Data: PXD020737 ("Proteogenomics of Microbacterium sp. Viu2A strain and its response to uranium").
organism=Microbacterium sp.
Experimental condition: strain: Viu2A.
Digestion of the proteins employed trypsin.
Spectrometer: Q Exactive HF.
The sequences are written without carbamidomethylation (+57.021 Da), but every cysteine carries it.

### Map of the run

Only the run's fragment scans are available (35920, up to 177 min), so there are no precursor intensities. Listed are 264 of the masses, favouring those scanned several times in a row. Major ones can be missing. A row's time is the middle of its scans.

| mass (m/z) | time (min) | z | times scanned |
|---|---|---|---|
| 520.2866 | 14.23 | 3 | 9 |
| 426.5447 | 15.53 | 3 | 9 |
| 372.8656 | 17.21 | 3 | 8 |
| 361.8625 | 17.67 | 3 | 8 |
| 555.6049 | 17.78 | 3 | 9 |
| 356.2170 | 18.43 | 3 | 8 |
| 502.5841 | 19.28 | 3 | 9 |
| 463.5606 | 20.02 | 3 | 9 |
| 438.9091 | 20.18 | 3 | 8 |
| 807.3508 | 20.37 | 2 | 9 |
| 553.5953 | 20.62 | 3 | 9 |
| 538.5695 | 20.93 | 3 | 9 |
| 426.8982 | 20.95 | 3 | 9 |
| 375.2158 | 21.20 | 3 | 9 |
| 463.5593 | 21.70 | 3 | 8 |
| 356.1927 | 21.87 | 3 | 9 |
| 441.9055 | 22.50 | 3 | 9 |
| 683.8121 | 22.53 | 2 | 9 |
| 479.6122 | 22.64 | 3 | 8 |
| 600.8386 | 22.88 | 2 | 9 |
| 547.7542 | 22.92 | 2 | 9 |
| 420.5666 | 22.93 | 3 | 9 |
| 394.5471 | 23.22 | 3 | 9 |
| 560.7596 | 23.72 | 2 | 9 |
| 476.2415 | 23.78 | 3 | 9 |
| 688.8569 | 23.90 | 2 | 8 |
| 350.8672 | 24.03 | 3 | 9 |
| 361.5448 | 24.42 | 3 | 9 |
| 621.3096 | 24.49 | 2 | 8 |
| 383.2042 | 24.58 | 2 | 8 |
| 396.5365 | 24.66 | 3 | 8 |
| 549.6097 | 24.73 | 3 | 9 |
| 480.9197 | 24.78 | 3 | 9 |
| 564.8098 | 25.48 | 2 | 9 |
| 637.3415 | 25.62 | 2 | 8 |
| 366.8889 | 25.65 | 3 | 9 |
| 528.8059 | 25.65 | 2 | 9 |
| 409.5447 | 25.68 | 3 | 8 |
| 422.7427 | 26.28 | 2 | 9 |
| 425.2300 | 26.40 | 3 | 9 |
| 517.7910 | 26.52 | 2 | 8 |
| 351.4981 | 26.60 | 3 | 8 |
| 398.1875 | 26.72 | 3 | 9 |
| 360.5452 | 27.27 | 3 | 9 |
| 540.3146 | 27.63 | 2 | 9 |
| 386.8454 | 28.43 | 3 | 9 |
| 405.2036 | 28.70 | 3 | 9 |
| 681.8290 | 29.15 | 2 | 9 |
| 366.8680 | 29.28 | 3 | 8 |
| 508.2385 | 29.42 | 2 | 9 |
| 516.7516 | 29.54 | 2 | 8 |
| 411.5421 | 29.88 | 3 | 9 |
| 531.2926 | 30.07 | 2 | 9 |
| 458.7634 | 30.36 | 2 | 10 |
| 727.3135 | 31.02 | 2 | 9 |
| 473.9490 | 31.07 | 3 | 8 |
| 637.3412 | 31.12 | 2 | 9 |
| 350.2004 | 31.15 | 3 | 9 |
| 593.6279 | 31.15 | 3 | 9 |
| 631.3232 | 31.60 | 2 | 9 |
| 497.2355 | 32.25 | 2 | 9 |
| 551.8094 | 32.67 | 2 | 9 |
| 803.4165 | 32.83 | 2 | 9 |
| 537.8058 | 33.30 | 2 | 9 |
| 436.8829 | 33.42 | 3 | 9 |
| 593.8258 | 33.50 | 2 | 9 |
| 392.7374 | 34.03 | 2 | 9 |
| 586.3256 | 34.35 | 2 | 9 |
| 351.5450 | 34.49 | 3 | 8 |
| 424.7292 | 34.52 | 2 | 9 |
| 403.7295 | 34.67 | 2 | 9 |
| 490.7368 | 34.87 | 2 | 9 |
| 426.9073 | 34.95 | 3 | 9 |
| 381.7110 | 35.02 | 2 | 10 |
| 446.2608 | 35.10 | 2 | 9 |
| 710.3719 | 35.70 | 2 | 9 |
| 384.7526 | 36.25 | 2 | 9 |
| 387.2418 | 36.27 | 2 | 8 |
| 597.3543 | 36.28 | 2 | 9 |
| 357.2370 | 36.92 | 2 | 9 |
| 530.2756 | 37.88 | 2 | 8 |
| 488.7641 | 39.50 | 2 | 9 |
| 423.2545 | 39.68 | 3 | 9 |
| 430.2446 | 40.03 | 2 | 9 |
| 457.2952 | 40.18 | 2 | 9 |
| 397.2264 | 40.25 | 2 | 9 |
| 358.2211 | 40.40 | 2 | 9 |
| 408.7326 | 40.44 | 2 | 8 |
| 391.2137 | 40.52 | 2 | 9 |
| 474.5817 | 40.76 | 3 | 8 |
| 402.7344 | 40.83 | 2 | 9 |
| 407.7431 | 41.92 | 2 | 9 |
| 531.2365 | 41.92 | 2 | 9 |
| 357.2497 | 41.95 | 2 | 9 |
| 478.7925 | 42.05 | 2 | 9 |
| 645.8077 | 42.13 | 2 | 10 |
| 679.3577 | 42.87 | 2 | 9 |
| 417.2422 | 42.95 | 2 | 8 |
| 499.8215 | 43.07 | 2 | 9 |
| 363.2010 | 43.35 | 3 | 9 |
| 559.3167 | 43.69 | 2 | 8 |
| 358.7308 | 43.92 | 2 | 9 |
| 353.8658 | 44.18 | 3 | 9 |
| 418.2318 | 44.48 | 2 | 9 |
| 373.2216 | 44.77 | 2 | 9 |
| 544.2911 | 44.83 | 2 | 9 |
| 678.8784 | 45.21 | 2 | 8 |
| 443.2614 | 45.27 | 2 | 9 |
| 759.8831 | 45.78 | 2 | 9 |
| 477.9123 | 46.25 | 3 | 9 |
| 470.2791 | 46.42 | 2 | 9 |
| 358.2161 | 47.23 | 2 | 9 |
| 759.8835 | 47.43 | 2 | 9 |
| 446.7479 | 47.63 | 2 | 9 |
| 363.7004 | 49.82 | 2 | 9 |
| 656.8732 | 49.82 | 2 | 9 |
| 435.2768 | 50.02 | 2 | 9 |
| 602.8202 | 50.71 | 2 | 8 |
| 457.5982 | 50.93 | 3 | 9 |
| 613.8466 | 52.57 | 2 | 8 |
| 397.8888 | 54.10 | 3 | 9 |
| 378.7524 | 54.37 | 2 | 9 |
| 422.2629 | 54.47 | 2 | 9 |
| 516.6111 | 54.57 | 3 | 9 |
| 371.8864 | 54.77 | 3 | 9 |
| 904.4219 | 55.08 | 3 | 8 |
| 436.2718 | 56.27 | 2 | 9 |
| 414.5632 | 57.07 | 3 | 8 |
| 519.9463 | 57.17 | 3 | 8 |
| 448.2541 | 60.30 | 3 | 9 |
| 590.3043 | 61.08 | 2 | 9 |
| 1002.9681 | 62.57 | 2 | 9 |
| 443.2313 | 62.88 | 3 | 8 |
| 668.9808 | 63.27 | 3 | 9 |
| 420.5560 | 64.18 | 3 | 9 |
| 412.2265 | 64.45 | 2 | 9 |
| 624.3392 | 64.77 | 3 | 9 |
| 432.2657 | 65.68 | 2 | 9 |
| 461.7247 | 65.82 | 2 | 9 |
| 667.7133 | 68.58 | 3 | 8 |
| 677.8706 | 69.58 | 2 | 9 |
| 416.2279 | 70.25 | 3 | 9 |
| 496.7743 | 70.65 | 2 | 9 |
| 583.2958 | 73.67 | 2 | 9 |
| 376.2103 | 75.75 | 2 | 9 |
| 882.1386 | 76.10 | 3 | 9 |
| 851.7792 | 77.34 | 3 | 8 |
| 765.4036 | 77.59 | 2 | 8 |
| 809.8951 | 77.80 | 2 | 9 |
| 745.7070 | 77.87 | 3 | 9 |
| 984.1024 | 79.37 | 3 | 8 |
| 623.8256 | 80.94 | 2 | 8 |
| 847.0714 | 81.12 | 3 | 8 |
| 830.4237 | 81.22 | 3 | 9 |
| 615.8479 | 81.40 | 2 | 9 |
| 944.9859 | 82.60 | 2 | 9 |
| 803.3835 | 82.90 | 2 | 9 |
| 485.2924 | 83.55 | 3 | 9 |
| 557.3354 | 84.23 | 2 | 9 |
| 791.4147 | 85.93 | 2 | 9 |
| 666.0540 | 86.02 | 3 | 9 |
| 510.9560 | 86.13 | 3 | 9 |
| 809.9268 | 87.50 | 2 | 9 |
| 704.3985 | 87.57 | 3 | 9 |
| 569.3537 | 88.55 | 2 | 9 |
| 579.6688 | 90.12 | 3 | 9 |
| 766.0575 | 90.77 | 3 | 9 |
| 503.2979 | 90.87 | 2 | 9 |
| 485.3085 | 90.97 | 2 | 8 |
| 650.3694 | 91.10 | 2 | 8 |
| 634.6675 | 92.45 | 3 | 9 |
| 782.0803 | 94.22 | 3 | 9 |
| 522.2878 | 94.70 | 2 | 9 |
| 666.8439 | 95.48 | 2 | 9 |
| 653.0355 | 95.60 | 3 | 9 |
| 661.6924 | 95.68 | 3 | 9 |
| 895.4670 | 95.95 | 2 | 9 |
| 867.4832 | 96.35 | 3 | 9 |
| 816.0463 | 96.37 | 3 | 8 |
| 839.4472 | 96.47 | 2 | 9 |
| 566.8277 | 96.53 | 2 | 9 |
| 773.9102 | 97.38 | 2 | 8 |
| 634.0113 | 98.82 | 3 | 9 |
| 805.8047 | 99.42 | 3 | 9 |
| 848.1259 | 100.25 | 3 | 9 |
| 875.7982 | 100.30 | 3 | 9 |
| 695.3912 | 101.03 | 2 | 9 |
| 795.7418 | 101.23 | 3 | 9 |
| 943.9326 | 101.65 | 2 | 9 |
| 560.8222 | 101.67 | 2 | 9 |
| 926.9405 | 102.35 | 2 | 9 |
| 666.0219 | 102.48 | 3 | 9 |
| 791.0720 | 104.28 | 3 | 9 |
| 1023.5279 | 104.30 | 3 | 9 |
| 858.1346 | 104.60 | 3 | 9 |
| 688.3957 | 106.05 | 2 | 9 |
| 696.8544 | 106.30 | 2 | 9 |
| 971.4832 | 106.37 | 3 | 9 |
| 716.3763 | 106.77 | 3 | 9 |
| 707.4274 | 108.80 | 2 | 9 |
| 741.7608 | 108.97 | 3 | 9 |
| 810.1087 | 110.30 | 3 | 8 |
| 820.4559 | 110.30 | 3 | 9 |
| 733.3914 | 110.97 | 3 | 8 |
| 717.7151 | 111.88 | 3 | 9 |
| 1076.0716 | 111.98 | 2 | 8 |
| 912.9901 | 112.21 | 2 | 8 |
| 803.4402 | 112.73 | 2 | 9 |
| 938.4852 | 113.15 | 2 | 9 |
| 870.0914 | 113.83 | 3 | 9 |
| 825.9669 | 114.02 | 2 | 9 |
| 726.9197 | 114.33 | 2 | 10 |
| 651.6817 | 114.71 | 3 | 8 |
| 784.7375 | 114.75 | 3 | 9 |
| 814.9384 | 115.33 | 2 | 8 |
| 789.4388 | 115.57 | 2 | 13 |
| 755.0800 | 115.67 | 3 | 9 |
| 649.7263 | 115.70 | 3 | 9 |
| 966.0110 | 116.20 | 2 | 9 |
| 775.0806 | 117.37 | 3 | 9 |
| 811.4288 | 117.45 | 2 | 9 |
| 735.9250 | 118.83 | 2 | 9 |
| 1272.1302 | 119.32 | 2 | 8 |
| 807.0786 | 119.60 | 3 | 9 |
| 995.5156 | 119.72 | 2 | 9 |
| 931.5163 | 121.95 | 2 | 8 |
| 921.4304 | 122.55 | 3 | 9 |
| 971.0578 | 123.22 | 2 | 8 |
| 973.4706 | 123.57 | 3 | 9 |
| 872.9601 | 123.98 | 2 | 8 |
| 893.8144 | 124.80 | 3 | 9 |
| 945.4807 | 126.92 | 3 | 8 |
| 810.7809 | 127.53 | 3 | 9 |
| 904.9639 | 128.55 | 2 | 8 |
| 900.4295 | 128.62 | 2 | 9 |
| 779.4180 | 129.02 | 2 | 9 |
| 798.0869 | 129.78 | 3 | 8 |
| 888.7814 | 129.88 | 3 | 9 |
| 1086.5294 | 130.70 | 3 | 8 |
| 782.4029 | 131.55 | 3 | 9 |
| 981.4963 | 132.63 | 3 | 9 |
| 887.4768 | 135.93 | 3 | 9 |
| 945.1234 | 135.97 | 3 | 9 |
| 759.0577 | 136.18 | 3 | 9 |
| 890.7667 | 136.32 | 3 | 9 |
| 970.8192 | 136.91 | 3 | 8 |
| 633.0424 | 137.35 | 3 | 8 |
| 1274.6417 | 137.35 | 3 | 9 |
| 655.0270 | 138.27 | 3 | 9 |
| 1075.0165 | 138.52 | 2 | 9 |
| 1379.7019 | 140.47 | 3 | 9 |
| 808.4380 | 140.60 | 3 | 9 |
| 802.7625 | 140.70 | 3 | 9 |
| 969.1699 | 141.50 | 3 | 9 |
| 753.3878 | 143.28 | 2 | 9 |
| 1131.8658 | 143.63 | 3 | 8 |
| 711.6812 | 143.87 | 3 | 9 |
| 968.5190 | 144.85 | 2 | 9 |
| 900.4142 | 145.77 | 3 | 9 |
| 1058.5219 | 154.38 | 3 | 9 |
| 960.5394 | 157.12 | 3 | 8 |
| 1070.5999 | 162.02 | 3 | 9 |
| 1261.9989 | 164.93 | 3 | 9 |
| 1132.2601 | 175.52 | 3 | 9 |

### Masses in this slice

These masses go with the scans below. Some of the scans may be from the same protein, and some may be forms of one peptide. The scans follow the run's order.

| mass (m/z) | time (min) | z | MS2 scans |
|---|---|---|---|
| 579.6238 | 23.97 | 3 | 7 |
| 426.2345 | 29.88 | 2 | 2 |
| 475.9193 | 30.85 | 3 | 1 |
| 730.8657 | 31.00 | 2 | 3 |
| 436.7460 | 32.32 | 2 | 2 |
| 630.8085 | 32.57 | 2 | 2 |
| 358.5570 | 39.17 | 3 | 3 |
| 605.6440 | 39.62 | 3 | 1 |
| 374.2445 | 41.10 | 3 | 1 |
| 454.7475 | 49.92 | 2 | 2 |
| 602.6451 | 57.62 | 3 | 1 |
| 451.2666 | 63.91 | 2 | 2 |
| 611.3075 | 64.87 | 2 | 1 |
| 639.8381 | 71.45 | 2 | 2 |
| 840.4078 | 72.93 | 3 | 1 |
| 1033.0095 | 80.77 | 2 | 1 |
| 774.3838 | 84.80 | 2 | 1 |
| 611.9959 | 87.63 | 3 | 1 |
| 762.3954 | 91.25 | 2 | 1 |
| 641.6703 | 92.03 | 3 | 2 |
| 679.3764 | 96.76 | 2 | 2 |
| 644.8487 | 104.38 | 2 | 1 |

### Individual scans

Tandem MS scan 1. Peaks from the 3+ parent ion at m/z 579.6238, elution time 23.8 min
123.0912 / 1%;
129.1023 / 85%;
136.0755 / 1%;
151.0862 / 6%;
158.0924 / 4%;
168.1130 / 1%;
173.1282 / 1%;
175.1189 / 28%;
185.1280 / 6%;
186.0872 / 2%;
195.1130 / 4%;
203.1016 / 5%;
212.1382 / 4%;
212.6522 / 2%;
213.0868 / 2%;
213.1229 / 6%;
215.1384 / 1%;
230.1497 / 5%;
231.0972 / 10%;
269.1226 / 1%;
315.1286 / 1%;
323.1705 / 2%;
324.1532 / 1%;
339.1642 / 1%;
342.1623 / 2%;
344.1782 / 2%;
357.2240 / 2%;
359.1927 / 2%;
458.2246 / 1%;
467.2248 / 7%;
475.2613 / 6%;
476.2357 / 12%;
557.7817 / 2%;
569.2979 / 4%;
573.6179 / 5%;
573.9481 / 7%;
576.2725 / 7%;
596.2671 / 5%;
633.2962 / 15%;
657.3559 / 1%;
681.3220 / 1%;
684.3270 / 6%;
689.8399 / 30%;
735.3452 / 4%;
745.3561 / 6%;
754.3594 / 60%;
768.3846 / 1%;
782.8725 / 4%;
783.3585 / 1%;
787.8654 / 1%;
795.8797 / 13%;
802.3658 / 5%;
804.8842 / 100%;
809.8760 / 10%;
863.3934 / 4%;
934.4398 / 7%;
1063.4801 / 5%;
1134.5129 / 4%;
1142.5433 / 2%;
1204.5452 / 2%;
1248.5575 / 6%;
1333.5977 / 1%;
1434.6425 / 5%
Peptide: KTELNAEAQREYER (99%)
Peak annotations: 804.8842 is y13^2+, 754.3594 is y12^2+, 689.8399 is y11^2+, 175.1189 is y1, 633.2962 is y10^2+, 795.8797 is y13-H2O^2+, 476.2357 is y7^2+, 231.0972 is int TE, 467.2248 is y3, 573.9481 is precursor-NH3^3+, 934.4398 is y7-NH3, 576.2725 is y9^2+, 745.3561 is y12-H2O^2+, 213.1229 is b2-NH3, 1248.5575 is y10-NH3, 1063.4801 is y8-NH3, 230.1497 is b2, 596.2671 is y4, 203.1016 is int TE-CO, 573.6179 is precursor-H2O^3+, 569.2979 is b5-NH3, 863.3934 is y6-NH3, 735.3452 is y5-NH3, 212.1382 is b2-H2O, 1134.5129 is y9-NH3, 158.0924 is y1-NH3, 359.1927 is b3, 186.0872 is int NA, 213.0868 is int TE-H2O, 342.1623 is b3-NH3, 768.3846 is b7-H2O, 657.3559 is b6, 136.0755 is imm. Y, 315.1286 is int NAE, 458.2246 is int TELN, 681.3220 is y11-NH3^2+

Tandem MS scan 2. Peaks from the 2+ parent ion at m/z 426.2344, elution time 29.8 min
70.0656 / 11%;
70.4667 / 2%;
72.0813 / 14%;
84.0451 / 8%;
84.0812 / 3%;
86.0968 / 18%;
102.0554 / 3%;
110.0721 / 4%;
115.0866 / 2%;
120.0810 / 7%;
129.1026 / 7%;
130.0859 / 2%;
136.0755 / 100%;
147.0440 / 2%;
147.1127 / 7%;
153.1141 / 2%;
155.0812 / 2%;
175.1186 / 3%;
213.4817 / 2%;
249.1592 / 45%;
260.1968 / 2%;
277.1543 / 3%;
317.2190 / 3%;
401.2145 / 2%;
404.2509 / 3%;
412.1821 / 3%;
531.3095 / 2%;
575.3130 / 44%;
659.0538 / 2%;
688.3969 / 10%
Peptide: YLGNSGLK (99%)
Peak annotations: 136.0755 is imm. Y, 249.1592 is a2, 575.3130 is y6, 86.0968 is imm. L/I, 688.3969 is y7, 129.1026 is y1-H2O, 147.1127 is y1, 277.1543 is b2, 317.2190 is y3, 84.0812 is imm. K-NH3, 404.2509 is y4, 130.0859 is y1-NH3, 260.1968 is y2

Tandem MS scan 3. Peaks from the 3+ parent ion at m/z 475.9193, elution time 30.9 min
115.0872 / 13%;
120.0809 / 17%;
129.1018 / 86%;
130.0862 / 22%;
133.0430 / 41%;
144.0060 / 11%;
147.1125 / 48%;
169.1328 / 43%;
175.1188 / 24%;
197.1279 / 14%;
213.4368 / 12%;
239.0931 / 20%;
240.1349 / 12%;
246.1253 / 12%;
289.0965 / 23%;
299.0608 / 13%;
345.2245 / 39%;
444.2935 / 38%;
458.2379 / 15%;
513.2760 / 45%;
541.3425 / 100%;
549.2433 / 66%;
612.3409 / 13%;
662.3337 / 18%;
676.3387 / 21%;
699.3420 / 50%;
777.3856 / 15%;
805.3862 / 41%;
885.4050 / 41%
Peptide: RLENADADPVVAR (99%)
Peak annotations: 541.3425 is y5, 699.3420 is b6, 513.2760 is b4, 885.4050 is b8, 345.2245 is y3, 444.2935 is y4, 175.1188 is y1

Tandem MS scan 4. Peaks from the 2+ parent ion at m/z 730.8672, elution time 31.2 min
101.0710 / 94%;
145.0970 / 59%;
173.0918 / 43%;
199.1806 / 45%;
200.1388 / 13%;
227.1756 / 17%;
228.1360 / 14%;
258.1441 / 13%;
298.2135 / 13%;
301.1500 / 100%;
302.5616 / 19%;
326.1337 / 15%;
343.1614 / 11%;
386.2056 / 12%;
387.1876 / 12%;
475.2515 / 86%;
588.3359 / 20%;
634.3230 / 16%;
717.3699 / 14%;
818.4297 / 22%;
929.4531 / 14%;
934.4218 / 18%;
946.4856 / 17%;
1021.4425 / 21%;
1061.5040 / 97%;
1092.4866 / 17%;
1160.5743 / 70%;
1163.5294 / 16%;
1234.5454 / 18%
Peptide: LIAAASNADGTETAR (90%)
Peak annotations: 199.1806 is a2, 1021.4425 is y10, 1234.5454 is y13, 934.4218 is y9, 1092.4866 is y11, 227.1756 is b2, 1163.5294 is y12, 634.3230 is y6, 298.2135 is b3

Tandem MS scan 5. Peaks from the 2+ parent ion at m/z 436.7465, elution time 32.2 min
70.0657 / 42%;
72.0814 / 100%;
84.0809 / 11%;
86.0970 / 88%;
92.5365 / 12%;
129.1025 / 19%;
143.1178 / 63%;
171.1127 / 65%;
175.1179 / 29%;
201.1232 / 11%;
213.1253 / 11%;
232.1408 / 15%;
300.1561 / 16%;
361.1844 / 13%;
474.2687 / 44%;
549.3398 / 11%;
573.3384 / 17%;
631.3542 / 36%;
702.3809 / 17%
Peptide: VAEVLEGR (99%)
Peak annotations: 72.0814 is imm. V, 86.0970 is imm. L/I, 171.1127 is b2, 143.1178 is a2, 474.2687 is y4, 175.1179 is y1, 702.3809 is y6, 573.3384 is y5, 300.1561 is b3, 232.1408 is y2, 361.1844 is y3

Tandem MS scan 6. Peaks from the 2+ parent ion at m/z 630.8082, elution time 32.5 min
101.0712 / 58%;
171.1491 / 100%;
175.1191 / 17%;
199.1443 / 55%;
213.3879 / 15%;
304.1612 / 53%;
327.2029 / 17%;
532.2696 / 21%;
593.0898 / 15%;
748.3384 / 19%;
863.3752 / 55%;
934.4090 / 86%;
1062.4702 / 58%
Peptide: VVQADSELDER (99%)
Peak annotations: 171.1491 is a2, 934.4090 is y8, 101.0712 is imm. Q, 1062.4702 is y9, 863.3752 is y7, 199.1443 is b2, 304.1612 is y2, 532.2696 is y4, 327.2029 is b3, 175.1191 is y1

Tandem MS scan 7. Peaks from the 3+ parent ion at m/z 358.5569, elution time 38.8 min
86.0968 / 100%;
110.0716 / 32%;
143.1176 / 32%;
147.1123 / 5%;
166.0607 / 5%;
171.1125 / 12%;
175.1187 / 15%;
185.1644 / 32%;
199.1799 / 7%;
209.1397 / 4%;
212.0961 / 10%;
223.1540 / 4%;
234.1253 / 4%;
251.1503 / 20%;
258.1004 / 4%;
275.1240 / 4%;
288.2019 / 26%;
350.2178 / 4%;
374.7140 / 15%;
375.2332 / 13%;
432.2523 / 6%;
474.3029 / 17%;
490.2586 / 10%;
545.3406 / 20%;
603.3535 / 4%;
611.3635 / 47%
Peptide: LVLHHVLSR (99%)
Peak annotations: 86.0968 is imm. L/I, 611.3635 is y5, 110.0716 is imm. H, 185.1644 is a2, 251.1503 is int LH, 474.3029 is y4, 374.7140 is y6^2+, 175.1187 is y1, 375.2332 is y3, 350.2178 is b6^2+, 275.1240 is int HH, 223.1540 is int LH-CO

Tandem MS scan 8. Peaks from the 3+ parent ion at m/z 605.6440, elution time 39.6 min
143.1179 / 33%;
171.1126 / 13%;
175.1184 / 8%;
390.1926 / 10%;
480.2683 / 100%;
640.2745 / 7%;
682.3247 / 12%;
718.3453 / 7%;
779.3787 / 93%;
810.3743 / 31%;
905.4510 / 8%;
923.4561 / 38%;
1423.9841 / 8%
Peptide: AVSADHTQLLPSDPAHR (90%)
Peak annotations: 480.2683 is y4, 779.3787 is y7, 923.4561 is b9, 143.1179 is a2, 810.3743 is b8, 171.1126 is b2, 390.1926 is y7^2+, 905.4510 is b9-H2O, 175.1184 is y1

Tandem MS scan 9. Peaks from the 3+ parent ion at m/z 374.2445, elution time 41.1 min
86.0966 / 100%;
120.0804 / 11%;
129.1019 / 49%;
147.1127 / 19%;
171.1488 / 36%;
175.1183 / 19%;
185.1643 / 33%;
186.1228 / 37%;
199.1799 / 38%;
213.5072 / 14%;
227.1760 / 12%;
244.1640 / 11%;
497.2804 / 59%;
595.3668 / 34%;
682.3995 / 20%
Peptide: LLVLGKPQPR (90%)
Peak annotations: 86.0966 is imm. L/I, 497.2804 is y4, 199.1799 is a2, 186.1228 is int GK, 682.3995 is y6, 175.1183 is y1, 227.1760 is b2

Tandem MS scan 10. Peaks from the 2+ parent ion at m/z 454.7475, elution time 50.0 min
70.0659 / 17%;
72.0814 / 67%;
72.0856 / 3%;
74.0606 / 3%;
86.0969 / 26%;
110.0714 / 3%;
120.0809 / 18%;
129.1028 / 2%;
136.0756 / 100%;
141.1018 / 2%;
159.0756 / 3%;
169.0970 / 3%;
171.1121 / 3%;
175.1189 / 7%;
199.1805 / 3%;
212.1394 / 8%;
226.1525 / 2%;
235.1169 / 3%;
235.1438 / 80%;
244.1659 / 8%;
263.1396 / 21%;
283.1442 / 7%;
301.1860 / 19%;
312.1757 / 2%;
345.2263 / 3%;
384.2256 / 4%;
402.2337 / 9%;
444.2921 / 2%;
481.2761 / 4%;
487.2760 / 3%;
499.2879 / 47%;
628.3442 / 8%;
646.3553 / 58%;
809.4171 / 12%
Peptide: VYFPTGPK (99%)
Peak annotations: 136.0756 is imm. Y, 235.1438 is a2, 72.0814 is imm. V, 646.3553 is y6, 499.2879 is y5, 263.1396 is b2, 301.1860 is y3, 120.0809 is imm. F, 70.0659 is imm. P, 809.4171 is y7, 402.2337 is y4, 628.3442 is y6-H2O, 244.1659 is y2, 384.2256 is y4-H2O, 481.2761 is y5-H2O, 74.0606 is imm. T, 159.0756 is int TG, 226.1525 is y2-H2O, 129.1028 is y1-H2O

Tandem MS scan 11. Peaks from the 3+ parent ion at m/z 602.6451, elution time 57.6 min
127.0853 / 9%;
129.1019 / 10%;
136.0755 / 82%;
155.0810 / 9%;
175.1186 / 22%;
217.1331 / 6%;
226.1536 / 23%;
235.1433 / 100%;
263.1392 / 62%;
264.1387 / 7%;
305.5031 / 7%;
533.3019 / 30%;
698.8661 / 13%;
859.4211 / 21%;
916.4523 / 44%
Peptide: VYFPTGPKGPNDTGLSR (90%)
Peak annotations: 235.1433 is a2, 136.0755 is imm. Y, 263.1392 is b2, 916.4523 is y9, 533.3019 is y5, 226.1536 is int PK, 175.1186 is y1, 859.4211 is y8, 698.8661 is y14^2+, 127.0853 is int GP-CO, 155.0810 is int GP

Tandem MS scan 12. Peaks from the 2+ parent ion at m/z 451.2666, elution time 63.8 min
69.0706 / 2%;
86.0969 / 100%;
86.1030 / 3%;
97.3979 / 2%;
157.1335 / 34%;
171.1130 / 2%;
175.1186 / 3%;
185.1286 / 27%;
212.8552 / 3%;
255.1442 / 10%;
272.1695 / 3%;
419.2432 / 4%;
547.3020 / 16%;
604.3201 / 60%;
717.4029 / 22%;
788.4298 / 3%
Peptide: LAIGGAFPR (99%)
Peak annotations: 86.0969 is imm. L/I, 604.3201 is y6, 157.1335 is a2, 185.1286 is b2, 717.4029 is y7, 547.3020 is y5, 255.1442 is y2-NH3, 419.2432 is y3, 788.4298 is y8, 272.1695 is y2, 175.1186 is y1, 171.1130 is int IG

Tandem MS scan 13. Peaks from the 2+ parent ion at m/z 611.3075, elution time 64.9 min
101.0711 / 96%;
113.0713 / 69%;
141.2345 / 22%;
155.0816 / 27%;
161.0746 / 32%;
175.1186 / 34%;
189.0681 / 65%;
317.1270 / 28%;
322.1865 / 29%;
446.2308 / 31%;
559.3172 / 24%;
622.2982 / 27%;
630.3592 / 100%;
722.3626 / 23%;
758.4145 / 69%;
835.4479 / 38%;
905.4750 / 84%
Peptide: GMQFQALAAER (99%)
Peak annotations: 630.3592 is y6, 101.0711 is imm. Q, 905.4750 is y8, 758.4145 is y7, 189.0681 is b2, 175.1186 is y1, 161.0746 is a2, 446.2308 is y4, 317.1270 is b3, 559.3172 is y5

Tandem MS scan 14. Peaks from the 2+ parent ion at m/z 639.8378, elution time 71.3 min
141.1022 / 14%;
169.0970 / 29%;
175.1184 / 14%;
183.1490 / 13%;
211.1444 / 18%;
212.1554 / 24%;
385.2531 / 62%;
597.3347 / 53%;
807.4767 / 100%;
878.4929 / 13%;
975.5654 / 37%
Peptide: SDTPAPLPDPLR (99%)
Peak annotations: 807.4767 is y7, 385.2531 is y3, 597.3347 is y5, 975.5654 is y9, 169.0970 is int PA, 211.1444 is int PL, 175.1184 is y1, 141.1022 is int PA-CO, 183.1490 is int PL-CO, 878.4929 is y8

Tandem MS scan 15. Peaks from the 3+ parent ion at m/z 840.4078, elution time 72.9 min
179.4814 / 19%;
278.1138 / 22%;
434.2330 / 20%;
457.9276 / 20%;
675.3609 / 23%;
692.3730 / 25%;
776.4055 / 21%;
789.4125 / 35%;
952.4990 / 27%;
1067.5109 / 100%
Peptide: KYEGLTPATDYNVDYNLQASTR (60%)
Peak annotations: 1067.5109 is y9, 789.4125 is b7, 952.4990 is y8, 692.3730 is b6, 278.1138 is int YN, 434.2330 is y4

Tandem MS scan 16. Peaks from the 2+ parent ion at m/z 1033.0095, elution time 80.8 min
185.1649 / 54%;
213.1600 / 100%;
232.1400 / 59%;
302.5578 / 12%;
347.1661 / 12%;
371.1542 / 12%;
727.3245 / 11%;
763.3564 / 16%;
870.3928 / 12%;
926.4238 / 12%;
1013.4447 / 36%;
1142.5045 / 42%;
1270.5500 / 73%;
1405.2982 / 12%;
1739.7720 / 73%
Peptide: LVLPDGTVQESYTSEVDGR (99%)
Peak annotations: 213.1600 is b2, 1739.7720 is y16, 1270.5500 is y11, 232.1400 is y2, 185.1649 is a2, 1142.5045 is y10, 1013.4447 is y9, 763.3564 is y7, 371.1542 is int PDGT, 926.4238 is y8, 870.3928 is y16^2+, 347.1661 is y3, 727.3245 is y13-NH3^2+

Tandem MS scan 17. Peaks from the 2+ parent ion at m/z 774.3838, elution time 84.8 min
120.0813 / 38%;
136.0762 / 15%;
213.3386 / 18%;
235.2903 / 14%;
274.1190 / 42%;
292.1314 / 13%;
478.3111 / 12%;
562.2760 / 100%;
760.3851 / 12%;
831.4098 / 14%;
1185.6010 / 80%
Peptide: GSFAPTGVAWGIDNR (90%)
Peak annotations: 1185.6010 is y11, 274.1190 is b3-H2O, 120.0813 is imm. F, 831.4098 is y7, 292.1314 is b3, 760.3851 is y6

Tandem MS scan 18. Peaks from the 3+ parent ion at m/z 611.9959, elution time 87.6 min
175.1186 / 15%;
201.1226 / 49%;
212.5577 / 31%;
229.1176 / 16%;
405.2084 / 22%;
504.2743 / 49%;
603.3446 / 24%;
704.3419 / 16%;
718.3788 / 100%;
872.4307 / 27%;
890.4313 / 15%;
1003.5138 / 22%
Peptide: EVLAHDGPALLDVVTER (99%)
Peak annotations: 718.3788 is y6, 504.2743 is y4, 201.1226 is a2, 872.4307 is b9-H2O, 603.3446 is y5, 1003.5138 is b10, 405.2084 is y3, 704.3419 is b7-H2O, 229.1176 is b2, 175.1186 is y1, 890.4313 is b9

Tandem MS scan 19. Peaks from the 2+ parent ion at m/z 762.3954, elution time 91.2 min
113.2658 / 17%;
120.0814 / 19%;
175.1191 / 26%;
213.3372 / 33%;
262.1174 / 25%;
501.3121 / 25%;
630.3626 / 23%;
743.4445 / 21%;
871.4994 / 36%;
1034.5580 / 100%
Peptide: GFGEVYQLEGGIVR (99%)
Peak annotations: 1034.5580 is y9, 871.4994 is y8, 175.1191 is y1, 501.3121 is y5, 262.1174 is b3, 630.3626 is y6, 743.4445 is y7, 120.0814 is imm. F

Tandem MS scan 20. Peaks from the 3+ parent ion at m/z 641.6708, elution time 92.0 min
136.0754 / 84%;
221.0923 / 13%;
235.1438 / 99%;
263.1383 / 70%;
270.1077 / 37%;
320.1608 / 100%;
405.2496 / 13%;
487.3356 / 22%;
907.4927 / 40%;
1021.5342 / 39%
Peptide: VYGIPGDSLNGFTDALRK (90%)
Peak annotations: 320.1608 is b3, 235.1438 is a2, 136.0754 is imm. Y, 263.1383 is b2, 907.4927 is y8, 1021.5342 is y9, 270.1077 is int PGD, 487.3356 is y4, 221.0923 is int YG

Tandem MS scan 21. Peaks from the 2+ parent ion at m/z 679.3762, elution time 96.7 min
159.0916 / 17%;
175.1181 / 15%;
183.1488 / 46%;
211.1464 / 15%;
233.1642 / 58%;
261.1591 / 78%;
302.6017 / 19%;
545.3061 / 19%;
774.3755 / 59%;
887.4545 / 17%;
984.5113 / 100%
Peptide: LFLPIGGDAGLER (99%)
Peak annotations: 984.5113 is y10, 261.1591 is b2, 774.3755 is y8, 233.1642 is a2, 545.3061 is y5, 887.4545 is y9, 175.1181 is y1

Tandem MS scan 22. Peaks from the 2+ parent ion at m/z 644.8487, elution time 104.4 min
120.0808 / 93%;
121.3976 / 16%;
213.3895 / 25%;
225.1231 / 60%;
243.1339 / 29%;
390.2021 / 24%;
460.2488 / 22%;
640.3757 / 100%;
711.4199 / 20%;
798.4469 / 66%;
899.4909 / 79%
Peptide: [Acetyl]-SLFTSAPASLPR (90%)
Peak annotations: 640.3757 is y6, 120.0808 is imm. F, 899.4909 is y9, 798.4469 is y8, 225.1231 is b2-H2O, 243.1339 is b2, 390.2021 is b3, 711.4199 is y7

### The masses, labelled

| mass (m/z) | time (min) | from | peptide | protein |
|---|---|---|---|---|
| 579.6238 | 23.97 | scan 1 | KTELNAEAQREYER | ABC transporter (A0ACD4B4M3) |
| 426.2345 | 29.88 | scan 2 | YLGNSGLK | Aldo/keto reductase family protein (A0ACD4B5G6) |
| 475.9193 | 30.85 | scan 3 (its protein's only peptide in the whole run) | RLENADADPVVAR | LacI family transcriptional regulator (A0ACD4B3A1) (rests on one peptide) |
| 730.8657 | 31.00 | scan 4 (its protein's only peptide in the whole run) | LIAAASNADGTETAR | Flavin-dependent oxidoreductase (A0AAD3ZZ59) (rests on one peptide) |
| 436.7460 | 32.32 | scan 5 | VAEVLEGR | Aldehyde dehydrogenase family protein (A0ACD4BA04) |
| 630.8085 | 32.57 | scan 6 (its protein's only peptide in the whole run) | VVQADSELDER | Response regulator transcription factor (A0ACD4B3B3) (rests on one peptide) |
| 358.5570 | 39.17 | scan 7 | LVLHHVLSR | paaE |
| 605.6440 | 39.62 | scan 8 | AVSADHTQLLPSDPAHR | Gfo/Idh/MocA family oxidoreductase (A0ACD4B366) |
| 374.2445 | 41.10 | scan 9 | LLVLGKPQPR | Methyltransferase (A0AAJ6AND3) |
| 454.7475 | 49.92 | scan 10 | VYFPTGPK | Aldo/keto reductase family protein (A0ACD4B5G6) |
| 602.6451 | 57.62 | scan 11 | VYFPTGPKGPNDTGLSR | Aldo/keto reductase family protein (A0ACD4B5G6) |
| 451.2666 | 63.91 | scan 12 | LAIGGAFPR | Aldehyde dehydrogenase family protein (A0ACD4BA04) |
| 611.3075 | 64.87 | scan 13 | GMQFQALAAER | Gfo/Idh/MocA family oxidoreductase (A0ACD4B366) |
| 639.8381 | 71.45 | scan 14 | SDTPAPLPDPLR | Methyltransferase (A0AAJ6AND3) |
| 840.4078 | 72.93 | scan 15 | KYEGLTPATDYNVDYNLQASTR (uncertain) | Glutamine synthetase (A0AAD3ZZK1), if the peptide is right |
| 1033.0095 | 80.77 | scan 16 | LVLPDGTVQESYTSEVDGR | Gfo/Idh/MocA family oxidoreductase (A0ACD4B366) |
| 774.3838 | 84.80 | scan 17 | GSFAPTGVAWGIDNR | Glutamine synthetase (A0AAD3ZZK1) |
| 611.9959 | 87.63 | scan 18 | EVLAHDGPALLDVVTER | poxB |
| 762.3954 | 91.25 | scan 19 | GFGEVYQLEGGIVR | Rhodanese-related sulfurtransferase (A0ACD4B3K4) |
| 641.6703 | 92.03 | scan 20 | VYGIPGDSLNGFTDALRK | poxB |
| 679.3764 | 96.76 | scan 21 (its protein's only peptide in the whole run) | LFLPIGGDAGLER | Siderophore-interacting protein (A0AAJ5VCC0) (rests on one peptide) |
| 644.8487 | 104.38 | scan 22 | [Acetyl]-SLFTSAPASLPR | paaE |

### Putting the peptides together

- Scans 2, 10 and 11: 3 peptides of Aldo/keto reductase family protein (NMQ05_16150, A0ACD4B5G6, Microbacterium maritypicum). These scans cover residues 6-13 and 82-98 of its 337 residues.
- Scans 5 and 12: 2 peptides of Aldehyde dehydrogenase family protein (NMQ05_07540, A0ACD4BA04, Microbacterium maritypicum). These scans cover residues 13-21 and 78-85 of its 283 residues.
- Scans 7 and 22: 2 peptides of Phenylacetic acid degradation protein (paaE, A0A4Y4B7K5, Microbacterium maritypicum). These scans cover residues 2-13 and 202-210 of its 387 residues.
- Scans 8, 13 and 16: 3 peptides of Gfo/Idh/MocA family oxidoreductase (NMQ05_12830, A0ACD4B366, Microbacterium maritypicum). These scans cover residues 147-163 and 259-288 of its 328 residues.
- Scans 9 and 14: 2 peptides of Methyltransferase (PWF71_17535, A0AAJ6AND3, Microbacterium maritypicum). These scans cover residues 5-16 and 71-80 of its 503 residues.
- Scans 18 and 20: 2 peptides of Pyruvate dehydrogenase [ubiquinone] (poxB, A0A4Y4B5I4, Microbacterium maritypicum). These scans cover residues 20-37 and 513-529 of its 574 residues.